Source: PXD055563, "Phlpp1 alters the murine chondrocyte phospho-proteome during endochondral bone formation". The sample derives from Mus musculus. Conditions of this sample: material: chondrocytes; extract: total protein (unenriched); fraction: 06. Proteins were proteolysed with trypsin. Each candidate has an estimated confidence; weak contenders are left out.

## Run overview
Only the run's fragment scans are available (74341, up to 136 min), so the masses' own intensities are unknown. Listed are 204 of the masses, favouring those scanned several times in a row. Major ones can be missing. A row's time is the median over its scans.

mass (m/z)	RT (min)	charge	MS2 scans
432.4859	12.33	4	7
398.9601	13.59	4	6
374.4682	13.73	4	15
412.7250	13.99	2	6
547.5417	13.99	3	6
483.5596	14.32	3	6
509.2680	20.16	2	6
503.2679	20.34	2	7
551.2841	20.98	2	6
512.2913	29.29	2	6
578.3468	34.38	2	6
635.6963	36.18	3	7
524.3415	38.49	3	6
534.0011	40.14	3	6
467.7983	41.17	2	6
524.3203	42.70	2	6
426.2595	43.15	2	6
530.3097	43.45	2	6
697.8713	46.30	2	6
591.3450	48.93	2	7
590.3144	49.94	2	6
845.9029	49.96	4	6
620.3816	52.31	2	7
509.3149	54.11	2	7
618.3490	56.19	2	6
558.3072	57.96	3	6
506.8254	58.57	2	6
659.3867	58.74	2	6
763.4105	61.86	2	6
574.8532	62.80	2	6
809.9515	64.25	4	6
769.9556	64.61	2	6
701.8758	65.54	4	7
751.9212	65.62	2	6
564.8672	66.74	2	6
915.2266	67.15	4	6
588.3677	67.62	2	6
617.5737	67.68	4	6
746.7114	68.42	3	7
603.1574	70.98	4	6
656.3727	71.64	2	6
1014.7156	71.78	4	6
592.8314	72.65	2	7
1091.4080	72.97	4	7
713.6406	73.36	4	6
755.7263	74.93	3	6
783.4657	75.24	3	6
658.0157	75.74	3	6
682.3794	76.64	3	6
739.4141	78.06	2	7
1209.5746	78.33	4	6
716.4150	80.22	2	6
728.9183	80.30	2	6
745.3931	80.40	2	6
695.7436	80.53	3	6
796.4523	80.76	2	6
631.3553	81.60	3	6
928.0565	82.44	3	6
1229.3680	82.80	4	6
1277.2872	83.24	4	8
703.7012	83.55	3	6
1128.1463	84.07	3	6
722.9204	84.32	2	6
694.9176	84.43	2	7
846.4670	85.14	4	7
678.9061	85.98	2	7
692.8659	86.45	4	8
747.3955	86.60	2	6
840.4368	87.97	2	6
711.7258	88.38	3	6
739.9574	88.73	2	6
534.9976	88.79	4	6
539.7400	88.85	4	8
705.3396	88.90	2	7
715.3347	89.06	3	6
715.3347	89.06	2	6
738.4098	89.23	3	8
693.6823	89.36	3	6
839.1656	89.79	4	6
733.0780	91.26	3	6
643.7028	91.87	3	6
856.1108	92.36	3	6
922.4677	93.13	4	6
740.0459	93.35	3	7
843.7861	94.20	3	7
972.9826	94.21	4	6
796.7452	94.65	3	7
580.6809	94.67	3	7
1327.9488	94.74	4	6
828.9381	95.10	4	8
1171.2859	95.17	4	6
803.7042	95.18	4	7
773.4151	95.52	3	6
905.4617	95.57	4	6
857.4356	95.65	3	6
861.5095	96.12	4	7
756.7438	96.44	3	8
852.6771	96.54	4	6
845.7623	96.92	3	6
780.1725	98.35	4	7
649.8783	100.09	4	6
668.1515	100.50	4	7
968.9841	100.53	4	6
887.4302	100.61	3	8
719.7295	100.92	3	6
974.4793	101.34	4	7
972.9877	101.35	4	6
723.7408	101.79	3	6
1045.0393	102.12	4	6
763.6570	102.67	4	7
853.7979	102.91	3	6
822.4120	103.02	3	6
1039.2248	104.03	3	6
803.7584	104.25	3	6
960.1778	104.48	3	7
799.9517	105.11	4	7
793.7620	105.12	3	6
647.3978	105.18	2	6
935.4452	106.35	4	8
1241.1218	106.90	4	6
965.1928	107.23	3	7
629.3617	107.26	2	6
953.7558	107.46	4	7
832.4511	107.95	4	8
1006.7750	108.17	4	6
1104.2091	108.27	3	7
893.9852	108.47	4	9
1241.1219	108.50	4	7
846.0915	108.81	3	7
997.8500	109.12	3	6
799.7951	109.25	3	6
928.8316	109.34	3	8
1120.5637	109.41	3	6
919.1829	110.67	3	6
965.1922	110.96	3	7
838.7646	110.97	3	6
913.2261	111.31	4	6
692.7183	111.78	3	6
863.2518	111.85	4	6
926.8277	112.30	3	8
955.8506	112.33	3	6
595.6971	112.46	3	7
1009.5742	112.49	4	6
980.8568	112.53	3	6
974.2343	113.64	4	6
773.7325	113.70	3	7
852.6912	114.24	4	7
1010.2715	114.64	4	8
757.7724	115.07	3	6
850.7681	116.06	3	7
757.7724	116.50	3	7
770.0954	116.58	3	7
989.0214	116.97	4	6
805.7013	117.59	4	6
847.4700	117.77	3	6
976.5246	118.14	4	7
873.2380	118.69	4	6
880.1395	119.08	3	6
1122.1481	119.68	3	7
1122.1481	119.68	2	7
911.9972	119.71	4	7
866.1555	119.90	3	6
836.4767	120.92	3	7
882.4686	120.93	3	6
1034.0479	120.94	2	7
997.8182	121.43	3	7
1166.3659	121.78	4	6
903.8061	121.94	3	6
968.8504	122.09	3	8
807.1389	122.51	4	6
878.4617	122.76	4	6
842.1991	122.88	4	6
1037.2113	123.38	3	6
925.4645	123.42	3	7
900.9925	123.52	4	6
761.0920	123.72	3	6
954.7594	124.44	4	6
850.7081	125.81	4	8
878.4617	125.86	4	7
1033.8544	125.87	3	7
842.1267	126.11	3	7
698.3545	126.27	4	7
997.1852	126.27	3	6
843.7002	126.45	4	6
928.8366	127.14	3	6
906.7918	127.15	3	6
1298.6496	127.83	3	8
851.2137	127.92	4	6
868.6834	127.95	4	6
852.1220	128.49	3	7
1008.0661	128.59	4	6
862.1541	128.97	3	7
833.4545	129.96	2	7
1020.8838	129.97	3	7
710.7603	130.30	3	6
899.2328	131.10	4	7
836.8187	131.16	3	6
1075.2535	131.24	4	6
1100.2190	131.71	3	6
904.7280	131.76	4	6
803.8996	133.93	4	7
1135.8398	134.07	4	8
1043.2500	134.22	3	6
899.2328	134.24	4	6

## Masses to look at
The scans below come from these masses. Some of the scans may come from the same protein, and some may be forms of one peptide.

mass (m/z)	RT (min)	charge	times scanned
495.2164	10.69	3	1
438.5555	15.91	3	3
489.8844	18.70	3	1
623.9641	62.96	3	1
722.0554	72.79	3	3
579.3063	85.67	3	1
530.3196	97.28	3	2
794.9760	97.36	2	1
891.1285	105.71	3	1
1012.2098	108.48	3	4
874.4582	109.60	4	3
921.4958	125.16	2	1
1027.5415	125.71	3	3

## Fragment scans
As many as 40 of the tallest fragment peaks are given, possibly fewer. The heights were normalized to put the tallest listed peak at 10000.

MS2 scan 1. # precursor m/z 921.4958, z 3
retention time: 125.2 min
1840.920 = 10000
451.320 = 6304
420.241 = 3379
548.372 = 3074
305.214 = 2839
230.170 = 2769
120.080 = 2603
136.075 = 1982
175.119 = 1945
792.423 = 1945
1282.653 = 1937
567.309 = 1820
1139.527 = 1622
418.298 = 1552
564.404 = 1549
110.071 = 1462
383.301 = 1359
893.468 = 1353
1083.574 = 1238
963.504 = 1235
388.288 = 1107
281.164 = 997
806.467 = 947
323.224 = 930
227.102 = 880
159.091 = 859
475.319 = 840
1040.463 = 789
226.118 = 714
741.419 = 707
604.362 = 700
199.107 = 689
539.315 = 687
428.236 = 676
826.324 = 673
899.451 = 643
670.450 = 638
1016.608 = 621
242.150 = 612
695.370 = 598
Fragment annotation: -
Best hit: none found

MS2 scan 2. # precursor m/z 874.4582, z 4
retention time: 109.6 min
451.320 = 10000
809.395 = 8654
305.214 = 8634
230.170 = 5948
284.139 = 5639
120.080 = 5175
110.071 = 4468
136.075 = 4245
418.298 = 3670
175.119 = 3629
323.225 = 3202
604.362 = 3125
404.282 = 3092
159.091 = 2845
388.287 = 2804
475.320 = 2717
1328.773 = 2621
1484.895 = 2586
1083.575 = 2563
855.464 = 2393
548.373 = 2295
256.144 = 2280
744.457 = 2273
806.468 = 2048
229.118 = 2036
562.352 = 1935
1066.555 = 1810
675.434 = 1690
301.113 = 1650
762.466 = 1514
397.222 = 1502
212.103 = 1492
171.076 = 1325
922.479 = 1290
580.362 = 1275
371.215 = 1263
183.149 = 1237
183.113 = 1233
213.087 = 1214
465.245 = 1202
Fragment annotation: 120.080 -> immonium F, 159.091 -> immonium W, 305.214 -> cleaved tag, 397.222 -> int. PWI, 451.320 -> y1, 562.352 -> y2-18, 580.362 -> y2, 809.395 -> b5, 922.479 -> b6, 1484.895 -> y7
Best hit: (tmtpro)-STSNDLGC(cam)TC(cam)DPWIVPIK(tmtpro)DFEK(tmtpro)
Estimated confidence: uncertain, 60%
Lower-ranked matches: other - uncertain, 40%

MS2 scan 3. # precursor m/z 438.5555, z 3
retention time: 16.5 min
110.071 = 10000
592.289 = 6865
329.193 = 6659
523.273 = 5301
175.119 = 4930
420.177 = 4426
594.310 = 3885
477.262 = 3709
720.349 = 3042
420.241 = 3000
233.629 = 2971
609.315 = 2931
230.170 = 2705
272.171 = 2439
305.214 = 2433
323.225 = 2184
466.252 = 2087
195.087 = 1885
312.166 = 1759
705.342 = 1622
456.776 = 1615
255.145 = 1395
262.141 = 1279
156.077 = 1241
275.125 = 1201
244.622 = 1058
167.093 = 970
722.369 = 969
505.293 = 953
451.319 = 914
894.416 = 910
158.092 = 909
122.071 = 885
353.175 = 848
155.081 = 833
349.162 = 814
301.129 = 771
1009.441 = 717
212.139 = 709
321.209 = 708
Fragment annotation: 110.071 -> immonium H, 155.081 -> int. GP, 158.092 -> y1-17, 167.093 -> int. GH-28, 175.119 -> y1, 195.087 -> int. GH, 233.629 -> y4^2+, 255.145 -> y2-17, 262.141 -> y5^2+, 272.171 -> y2, 305.214 -> cleaved tag, 312.166 -> y3-17, 329.193 -> y3, 349.162 -> int. GHGP, 353.175 -> y7-17^2+, 420.241 -> b1, 466.252 -> y4, 477.262 -> b2, 523.273 -> y5, 592.289 -> b3, 594.310 -> y6, 705.342 -> y7-17, 720.349 -> b4, 722.369 -> y7, 894.416 -> y9
Best hit: (tmtpro)-DGDQAGHGPR
Estimated confidence: secure, 99%

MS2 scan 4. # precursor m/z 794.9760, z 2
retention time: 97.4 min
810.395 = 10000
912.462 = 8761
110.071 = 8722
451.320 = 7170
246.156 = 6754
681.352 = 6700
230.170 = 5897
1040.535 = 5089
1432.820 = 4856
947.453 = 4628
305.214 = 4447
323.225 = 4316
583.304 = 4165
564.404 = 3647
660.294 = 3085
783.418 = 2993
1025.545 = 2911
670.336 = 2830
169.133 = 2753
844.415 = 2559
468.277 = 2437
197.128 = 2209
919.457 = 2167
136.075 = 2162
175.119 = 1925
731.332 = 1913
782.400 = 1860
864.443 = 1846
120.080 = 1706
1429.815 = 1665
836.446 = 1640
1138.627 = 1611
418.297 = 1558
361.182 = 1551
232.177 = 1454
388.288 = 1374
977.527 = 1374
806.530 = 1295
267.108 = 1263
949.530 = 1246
Fragment annotation: 136.075 -> immonium Y, 305.214 -> cleaved tag, 451.320 -> y1, 468.277 -> b1, 564.404 -> y2, 583.304 -> b2, 670.336 -> b3, 783.418 -> b4, 806.530 -> y4, 912.462 -> b5, 1025.545 -> b6, 1138.627 -> b7
Best hit: (tmtpro)-YDSLEILK(tmtpro)
Estimated confidence: secure, 99%

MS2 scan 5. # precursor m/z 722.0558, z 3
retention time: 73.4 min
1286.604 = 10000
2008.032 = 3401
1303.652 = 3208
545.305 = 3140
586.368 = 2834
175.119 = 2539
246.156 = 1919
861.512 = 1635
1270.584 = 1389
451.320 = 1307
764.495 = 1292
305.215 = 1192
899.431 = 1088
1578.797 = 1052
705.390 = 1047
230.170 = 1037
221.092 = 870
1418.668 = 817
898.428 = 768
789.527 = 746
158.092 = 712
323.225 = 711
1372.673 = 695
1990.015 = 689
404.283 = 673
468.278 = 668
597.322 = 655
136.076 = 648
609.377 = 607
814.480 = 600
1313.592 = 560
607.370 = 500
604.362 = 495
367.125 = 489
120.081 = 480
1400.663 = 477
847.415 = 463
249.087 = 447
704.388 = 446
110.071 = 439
Fragment annotation: 158.092 -> y1-17, 175.119 -> y1, 305.215 -> cleaved tag, 404.283 -> b1, 586.368 -> y5, 814.480 -> y7, 861.512 -> b5, 1303.652 -> y12, 1400.663 -> y13-18, 1418.668 -> y13, 1578.797 -> b12
Best hit: (tmtpro)-VVSRN(deam)GESSELDLQGIR
Estimated confidence: probable, 90%

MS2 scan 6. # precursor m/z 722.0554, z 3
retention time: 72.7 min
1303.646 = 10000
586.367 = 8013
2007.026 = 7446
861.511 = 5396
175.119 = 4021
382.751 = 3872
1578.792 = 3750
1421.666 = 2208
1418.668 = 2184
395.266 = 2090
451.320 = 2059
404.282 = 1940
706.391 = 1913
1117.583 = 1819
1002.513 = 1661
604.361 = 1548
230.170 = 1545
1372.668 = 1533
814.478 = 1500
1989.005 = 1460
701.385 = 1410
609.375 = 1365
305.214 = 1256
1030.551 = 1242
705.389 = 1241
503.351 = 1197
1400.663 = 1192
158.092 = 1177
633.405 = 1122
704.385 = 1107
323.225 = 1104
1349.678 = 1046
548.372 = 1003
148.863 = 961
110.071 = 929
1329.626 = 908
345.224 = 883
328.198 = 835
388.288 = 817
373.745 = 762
Same precursor as scan 5. Recurring here: that scan's b1, b5, b12, y1, y5, y7, y12 and y13.
Fragment annotation: 158.092 -> y1-17, 175.119 -> y1, 305.214 -> cleaved tag, 328.198 -> y3-17, 345.224 -> y3, 373.745 -> b4^2+, 404.282 -> b1, 503.351 -> b2, 586.367 -> y5, 814.478 -> y7, 861.511 -> b5, 1030.551 -> y9, 1117.583 -> y10, 1303.646 -> y12, 1400.663 -> y13-18, 1418.668 -> y13, 1578.792 -> b12
Best hit: (tmtpro)-VVSRN(deam)GESSELDLQGIR
Estimated confidence: secure, 99%

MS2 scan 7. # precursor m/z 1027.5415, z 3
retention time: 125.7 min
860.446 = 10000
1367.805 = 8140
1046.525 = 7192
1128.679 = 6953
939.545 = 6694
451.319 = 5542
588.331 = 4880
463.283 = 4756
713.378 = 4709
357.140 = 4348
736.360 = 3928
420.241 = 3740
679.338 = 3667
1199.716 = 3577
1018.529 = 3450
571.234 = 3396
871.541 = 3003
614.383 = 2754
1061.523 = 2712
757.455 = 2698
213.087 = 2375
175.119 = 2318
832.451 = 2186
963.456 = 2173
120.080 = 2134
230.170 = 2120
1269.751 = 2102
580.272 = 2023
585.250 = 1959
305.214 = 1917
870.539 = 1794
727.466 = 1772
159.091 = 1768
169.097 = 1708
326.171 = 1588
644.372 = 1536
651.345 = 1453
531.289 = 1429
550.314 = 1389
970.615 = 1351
Fragment annotation: 120.080 -> immonium F, 159.091 -> immonium W, 305.214 -> cleaved tag, 326.171 -> int. LPD, 357.140 -> int. PGSD, 451.319 -> y1, 550.314 -> b3, 585.250 -> int. PGSDVE, 614.383 -> y2, 713.378 -> b4, 727.466 -> y3, 832.451 -> a5, 860.446 -> b5, 939.545 -> y5, 1018.529 -> a6, 1046.525 -> b6
Best hit: (tmtpro)-SGTYFWPGSDVEIDGILPDIYK(tmtpro)
Estimated confidence: probable, 90%

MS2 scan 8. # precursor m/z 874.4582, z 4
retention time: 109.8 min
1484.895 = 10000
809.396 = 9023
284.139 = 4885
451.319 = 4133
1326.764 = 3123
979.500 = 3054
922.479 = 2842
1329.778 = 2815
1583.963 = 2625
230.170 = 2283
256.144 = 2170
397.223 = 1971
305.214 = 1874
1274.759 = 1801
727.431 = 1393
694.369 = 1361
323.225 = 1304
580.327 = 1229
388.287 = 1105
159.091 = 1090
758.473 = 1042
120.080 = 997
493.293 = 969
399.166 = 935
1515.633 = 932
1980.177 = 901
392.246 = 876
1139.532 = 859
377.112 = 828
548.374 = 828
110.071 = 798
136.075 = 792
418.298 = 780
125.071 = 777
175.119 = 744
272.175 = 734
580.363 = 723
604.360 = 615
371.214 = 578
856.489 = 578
Fragment annotation: 120.080 -> immonium F, 159.091 -> immonium W, 256.144 -> int. PW-28, 284.139 -> int. PW, 305.214 -> cleaved tag, 377.112 -> int. TC(cam)D, 392.246 -> b1, 397.223 -> int. PWI, 399.166 -> int. DPW, 451.319 -> y1, 493.293 -> b2, 580.327 -> b3, 580.363 -> y2, 694.369 -> b4, 727.431 -> y3, 758.473 -> int. PIK(tmtpro)D, 809.396 -> b5, 922.479 -> b6, 979.500 -> b7, 1139.532 -> b8, 1274.759 -> y5, 1484.895 -> y7, 1515.633 -> b11, 1583.963 -> y8, 1980.177 -> y11
Best hit: (tmtpro)-STSNDLGC(cam)TC(cam)DPWIVPIK(tmtpro)DFEK(tmtpro)
Estimated confidence: secure, 99%

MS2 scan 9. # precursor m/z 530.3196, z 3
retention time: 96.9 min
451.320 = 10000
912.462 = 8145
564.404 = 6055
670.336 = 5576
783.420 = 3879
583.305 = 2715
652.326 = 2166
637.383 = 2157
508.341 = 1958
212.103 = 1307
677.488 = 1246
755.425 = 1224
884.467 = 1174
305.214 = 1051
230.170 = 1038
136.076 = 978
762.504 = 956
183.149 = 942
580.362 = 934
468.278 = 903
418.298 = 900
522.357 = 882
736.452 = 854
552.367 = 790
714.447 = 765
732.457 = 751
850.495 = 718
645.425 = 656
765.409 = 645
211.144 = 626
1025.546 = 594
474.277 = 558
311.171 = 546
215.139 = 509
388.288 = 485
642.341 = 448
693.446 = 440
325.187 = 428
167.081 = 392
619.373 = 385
Same neutral mass as scan 4, at another charge and at about the same time. Recurring here: that scan's b1, b2, b3, b4, b5, b6, y1 and y2.
Fragment annotation: 136.076 -> immonium Y, 305.214 -> cleaved tag, 451.320 -> y1, 468.278 -> b1, 564.404 -> y2, 583.305 -> b2, 642.341 -> a3, 652.326 -> b3-18, 670.336 -> b3, 677.488 -> y3, 755.425 -> a4, 765.409 -> b4-18, 783.420 -> b4, 884.467 -> a5, 912.462 -> b5, 1025.546 -> b6
Best hit: (tmtpro)-YDSLEILK(tmtpro)
Estimated confidence: secure, 99%

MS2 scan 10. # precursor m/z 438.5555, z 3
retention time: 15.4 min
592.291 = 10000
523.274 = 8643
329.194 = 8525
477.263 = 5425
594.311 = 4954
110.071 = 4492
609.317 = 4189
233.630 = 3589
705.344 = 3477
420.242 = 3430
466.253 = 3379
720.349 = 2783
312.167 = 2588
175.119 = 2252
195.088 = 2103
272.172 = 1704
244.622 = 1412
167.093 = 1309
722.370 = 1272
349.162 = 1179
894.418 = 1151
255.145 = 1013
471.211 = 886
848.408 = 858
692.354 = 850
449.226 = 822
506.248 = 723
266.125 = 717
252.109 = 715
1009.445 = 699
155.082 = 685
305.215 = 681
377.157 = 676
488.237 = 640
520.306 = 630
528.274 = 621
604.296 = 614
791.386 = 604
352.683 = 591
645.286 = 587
The same precursor as scan 3. Shared peaks include scan 3's y2, y3, y4, y4^2+, y5, y6, y7 and y9.
Fragment annotation: 110.071 -> immonium H, 155.082 -> int. GP, 167.093 -> int. GH-28, 175.119 -> y1, 195.088 -> int. GH, 233.630 -> y4^2+, 252.109 -> int. GHG, 255.145 -> y2-17, 266.125 -> int. AGH, 272.172 -> y2, 305.215 -> cleaved tag, 312.167 -> y3-17, 329.194 -> y3, 349.162 -> int. GHGP, 420.242 -> b1, 449.226 -> y4-17, 466.253 -> y4, 477.263 -> b2, 506.248 -> y5-17, 523.274 -> y5, 592.291 -> b3, 594.311 -> y6, 692.354 -> a4, 705.344 -> y7-17, 720.349 -> b4, 722.370 -> y7, 791.386 -> b5, 848.408 -> b6, 894.418 -> y9
Best hit: (tmtpro)-DGDQAGHGPR
Estimated confidence: secure, 99%

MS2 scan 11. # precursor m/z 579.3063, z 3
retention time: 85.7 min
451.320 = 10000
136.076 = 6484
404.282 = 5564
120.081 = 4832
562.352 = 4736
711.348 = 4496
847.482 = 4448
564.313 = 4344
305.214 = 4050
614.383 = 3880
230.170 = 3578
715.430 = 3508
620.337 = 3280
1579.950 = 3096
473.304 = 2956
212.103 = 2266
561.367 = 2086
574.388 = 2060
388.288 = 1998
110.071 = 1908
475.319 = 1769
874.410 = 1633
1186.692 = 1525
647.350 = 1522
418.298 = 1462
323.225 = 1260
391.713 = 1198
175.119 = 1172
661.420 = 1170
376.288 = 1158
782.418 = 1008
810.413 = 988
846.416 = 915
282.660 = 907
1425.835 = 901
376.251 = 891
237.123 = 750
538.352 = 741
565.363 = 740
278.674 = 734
Fragment annotation: 120.081 -> immonium F, 136.076 -> immonium Y, 305.214 -> cleaved tag, 376.288 -> a1, 404.282 -> b1, 451.320 -> y1, 564.313 -> b2, 614.383 -> y2, 647.350 -> b3-64, 711.348 -> b3, 715.430 -> y3, 810.413 -> b4-64, 846.416 -> a4, 874.410 -> b4
Best hit: (tmtpro)-VC(cam)M(ox)YFTYK(tmtpro)
Estimated confidence: secure, 99%

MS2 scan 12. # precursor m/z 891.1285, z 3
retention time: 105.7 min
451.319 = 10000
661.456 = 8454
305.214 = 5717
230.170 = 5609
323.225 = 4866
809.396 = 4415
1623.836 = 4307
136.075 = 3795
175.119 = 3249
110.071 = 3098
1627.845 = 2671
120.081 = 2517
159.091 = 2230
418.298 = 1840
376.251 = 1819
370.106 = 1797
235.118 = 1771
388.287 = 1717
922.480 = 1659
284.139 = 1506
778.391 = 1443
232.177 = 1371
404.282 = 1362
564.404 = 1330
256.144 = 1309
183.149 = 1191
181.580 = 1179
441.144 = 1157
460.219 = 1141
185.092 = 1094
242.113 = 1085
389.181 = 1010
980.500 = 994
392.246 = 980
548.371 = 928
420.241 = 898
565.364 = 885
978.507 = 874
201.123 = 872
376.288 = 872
Compared with scan 8, the neutral mass is about 823.44 Da lighter. Shared peaks include scan 8's b1, b5, b6 and y1. Moved by the same mass: that scan's y7 to 661.456 (y3 here).
Fragment annotation: 159.091 -> immonium W, 305.214 -> cleaved tag, 392.246 -> b1, 451.319 -> y1, 564.404 -> y2, 661.456 -> y3, 809.396 -> b5, 922.480 -> b6, 980.500 -> y14-18^2+
Best hit: (tmtpro)-STSNDLGC(cam)TC(cam)DPWIVPIK(tmtpro)
Estimated confidence: probable, 90%

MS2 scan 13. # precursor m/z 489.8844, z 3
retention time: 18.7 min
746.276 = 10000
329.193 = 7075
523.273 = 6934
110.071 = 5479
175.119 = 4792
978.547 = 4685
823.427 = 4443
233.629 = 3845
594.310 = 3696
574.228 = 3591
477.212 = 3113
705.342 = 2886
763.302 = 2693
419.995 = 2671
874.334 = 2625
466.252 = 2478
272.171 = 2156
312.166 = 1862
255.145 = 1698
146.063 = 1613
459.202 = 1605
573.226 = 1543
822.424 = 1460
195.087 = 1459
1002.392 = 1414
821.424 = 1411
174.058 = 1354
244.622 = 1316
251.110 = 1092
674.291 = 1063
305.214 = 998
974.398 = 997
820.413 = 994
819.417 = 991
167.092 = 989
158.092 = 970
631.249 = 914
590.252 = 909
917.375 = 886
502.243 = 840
Against scan 3, this peptide measures about 153.99 Da heavier. Recurring here: that scan's y1, y2, y3, y4, y4^2+, y5 and y6. Moved by the same mass: scan 3's b1 to 574.228 (b4 here), b2 to 631.249 (b5 here), b3 to 746.276 (b6 here), b4 to 874.334 (b7 here).
Fragment annotation: 110.071 -> immonium H, 146.063 -> a1, 158.092 -> y1-17, 167.092 -> int. GH-28, 174.058 -> b1, 175.119 -> y1, 195.087 -> int. GH, 233.629 -> y4^2+, 255.145 -> y2-17, 272.171 -> y2, 312.166 -> y3-17, 329.193 -> y3, 459.202 -> b3, 466.252 -> y4, 523.273 -> y5, 574.228 -> b4, 594.310 -> y6, 631.249 -> b5, 705.342 -> y7-17, 746.276 -> b6, 874.334 -> b7, 974.398 -> a9, 1002.392 -> b9
Best hit: (ac)-MERDGDQAGHGPR
Estimated confidence: secure, 99%

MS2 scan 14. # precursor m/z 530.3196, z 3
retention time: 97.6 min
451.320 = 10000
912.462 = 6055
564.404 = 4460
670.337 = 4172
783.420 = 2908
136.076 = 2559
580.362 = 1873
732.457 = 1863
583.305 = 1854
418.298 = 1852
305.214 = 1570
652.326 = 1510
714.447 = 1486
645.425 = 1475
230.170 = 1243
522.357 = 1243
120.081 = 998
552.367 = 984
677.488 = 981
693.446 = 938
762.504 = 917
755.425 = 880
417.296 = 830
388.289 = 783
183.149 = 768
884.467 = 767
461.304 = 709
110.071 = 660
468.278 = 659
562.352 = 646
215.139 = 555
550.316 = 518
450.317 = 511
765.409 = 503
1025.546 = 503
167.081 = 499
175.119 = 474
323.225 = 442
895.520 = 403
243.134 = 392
Same precursor as scan 9. The peaks in common include that scan's b2, b3, b4, b5, b6, y1, y2 and y3.
Fragment annotation: 136.076 -> immonium Y, 215.139 -> int. LE-28, 243.134 -> int. LE, 305.214 -> cleaved tag, 451.320 -> y1, 468.278 -> b1, 564.404 -> y2, 583.305 -> b2, 652.326 -> b3-18, 670.337 -> b3, 677.488 -> y3, 755.425 -> a4, 765.409 -> b4-18, 783.420 -> b4, 884.467 -> a5, 912.462 -> b5, 1025.546 -> b6
Best hit: (tmtpro)-YDSLEILK(tmtpro)
Estimated confidence: secure, 99%

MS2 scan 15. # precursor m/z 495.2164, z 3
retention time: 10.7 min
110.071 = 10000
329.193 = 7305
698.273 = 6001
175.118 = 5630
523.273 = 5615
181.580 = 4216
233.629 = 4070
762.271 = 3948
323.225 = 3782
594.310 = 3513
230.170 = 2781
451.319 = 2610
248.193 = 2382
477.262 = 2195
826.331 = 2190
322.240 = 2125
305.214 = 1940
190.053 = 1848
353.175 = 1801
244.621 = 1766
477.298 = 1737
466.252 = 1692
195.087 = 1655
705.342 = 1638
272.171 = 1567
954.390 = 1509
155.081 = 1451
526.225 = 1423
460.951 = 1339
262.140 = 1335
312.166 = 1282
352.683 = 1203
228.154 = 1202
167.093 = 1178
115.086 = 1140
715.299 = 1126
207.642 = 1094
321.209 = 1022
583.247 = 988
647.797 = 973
Relative to scan 13, this peptide measures about 16.00 Da heavier. Shared peaks include that scan's y1, y2, y3, y4, y4^2+, y5 and y6. Shifted by that mass: scan 13's b1 to 190.053, b6 to 762.271.
Fragment annotation: 110.071 -> immonium H, 155.081 -> int. GP, 167.093 -> int. GH-28, 175.118 -> y1, 190.053 -> b1, 195.087 -> int. GH, 233.629 -> y4^2+, 262.140 -> y5^2+, 272.171 -> y2, 312.166 -> y3-17, 329.193 -> y3, 353.175 -> y7-17^2+, 466.252 -> y4, 523.273 -> y5, 526.225 -> b4-64, 583.247 -> b5-64, 594.310 -> y6, 647.797 -> y12^2+, 698.273 -> b6-64, 705.342 -> y7-17, 762.271 -> b6, 826.331 -> b7-64, 954.390 -> b9-64
Best hit: (ac)-M(ox)ERDGDQAGHGPR
Estimated confidence: secure, 99%

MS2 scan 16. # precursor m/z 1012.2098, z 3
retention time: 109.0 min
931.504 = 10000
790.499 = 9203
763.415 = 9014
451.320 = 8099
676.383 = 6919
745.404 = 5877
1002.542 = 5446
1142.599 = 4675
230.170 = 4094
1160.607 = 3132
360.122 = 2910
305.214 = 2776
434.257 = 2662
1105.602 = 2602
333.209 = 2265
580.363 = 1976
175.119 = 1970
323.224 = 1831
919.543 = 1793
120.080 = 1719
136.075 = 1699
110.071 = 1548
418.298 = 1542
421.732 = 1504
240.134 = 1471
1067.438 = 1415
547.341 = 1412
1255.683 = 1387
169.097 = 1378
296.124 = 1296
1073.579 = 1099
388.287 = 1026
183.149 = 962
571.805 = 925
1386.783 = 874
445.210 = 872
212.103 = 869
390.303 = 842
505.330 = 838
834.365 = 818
Fragment annotation: 169.097 -> int. PA, 240.134 -> int. PAA, 305.214 -> cleaved tag, 360.122 -> int. PM(ox)D, 434.257 -> b1, 451.320 -> y1, 547.341 -> b2, 580.363 -> y2, 676.383 -> b3, 745.404 -> b4-18, 763.415 -> b4, 790.499 -> y4, 919.543 -> y5, 931.504 -> b6, 1002.542 -> b7, 1073.579 -> b8, 1105.602 -> y7, 1142.599 -> b9-18, 1160.607 -> b9, 1255.683 -> b10-18, 1386.783 -> b11
Best hit: (tmtpro)-ELESPAAASLLAPM(ox)DLGEEPLEK(tmtpro)
Estimated confidence: secure, 99%

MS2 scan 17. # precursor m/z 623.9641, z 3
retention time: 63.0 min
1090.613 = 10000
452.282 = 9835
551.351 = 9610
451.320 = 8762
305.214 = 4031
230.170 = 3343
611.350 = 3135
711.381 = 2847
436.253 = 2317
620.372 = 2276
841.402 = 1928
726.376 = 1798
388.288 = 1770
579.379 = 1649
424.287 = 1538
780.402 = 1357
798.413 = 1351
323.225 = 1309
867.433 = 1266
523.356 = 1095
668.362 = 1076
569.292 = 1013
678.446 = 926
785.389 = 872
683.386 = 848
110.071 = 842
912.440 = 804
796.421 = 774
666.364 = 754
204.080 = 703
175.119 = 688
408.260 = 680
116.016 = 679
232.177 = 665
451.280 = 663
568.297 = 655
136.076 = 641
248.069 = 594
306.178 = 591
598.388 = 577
Fragment annotation: 248.069 -> int. C(cam)S, 305.214 -> cleaved tag, 306.178 -> y2^2+, 424.287 -> a1, 451.320 -> y1, 452.282 -> b1, 523.356 -> a2, 551.351 -> b2, 611.350 -> y2, 683.386 -> a3, 711.381 -> b3, 726.376 -> y3, 780.402 -> b4-18, 798.413 -> b4, 841.402 -> y4, 912.440 -> y5
Best hit: (tmtpro)-FVC(cam)SC(cam)ADDC(cam)K(tmtpro)
Estimated confidence: secure, 99%

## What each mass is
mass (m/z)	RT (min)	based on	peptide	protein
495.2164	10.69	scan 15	(ac)-M(ox)ERDGDQAGHGPR	Enpp1
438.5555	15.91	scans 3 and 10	(tmtpro)-DGDQAGHGPR	Enpp1
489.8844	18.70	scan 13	(ac)-MERDGDQAGHGPR	Enpp1
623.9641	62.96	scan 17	(tmtpro)-FVC(cam)SC(cam)ADDC(cam)K(tmtpro)	Enpp1
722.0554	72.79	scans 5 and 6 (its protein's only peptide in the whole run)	(tmtpro)-VVSRN(deam)GESSELDLQGIR	Cnpy2 (rests on one peptide)
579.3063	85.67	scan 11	(tmtpro)-VC(cam)M(ox)YFTYK(tmtpro)	Eloc
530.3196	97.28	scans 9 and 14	(tmtpro)-YDSLEILK(tmtpro)	Enpp1
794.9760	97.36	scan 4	(tmtpro)-YDSLEILK(tmtpro)	Enpp1
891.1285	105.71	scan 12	(tmtpro)-STSNDLGC(cam)TC(cam)DPWIVPIK(tmtpro)	Enpp1
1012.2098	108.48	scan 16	(tmtpro)-ELESPAAASLLAPM(ox)DLGEEPLEK(tmtpro)	Enpp1
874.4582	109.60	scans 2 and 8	(tmtpro)-STSNDLGC(cam)TC(cam)DPWIVPIK(tmtpro)DFEK(tmtpro)	Enpp1
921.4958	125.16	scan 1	not assigned	-
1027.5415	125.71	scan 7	(tmtpro)-SGTYFWPGSDVEIDGILPDIYK(tmtpro)	Enpp1

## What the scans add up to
- Scans 3, 4, 7, 8, 9, 10, 12, 13, 14, 15, 16 and 17: 8 peptides of Ectonucleotide pyrophosphatase/phosphodiesterase family member 1 (Enpp1, P06802). These scans cover residues 1-13, 22-44, 144-153, 299-320, 600-621 and 788-795 of its 906 residues. Scan 2 may belong here too.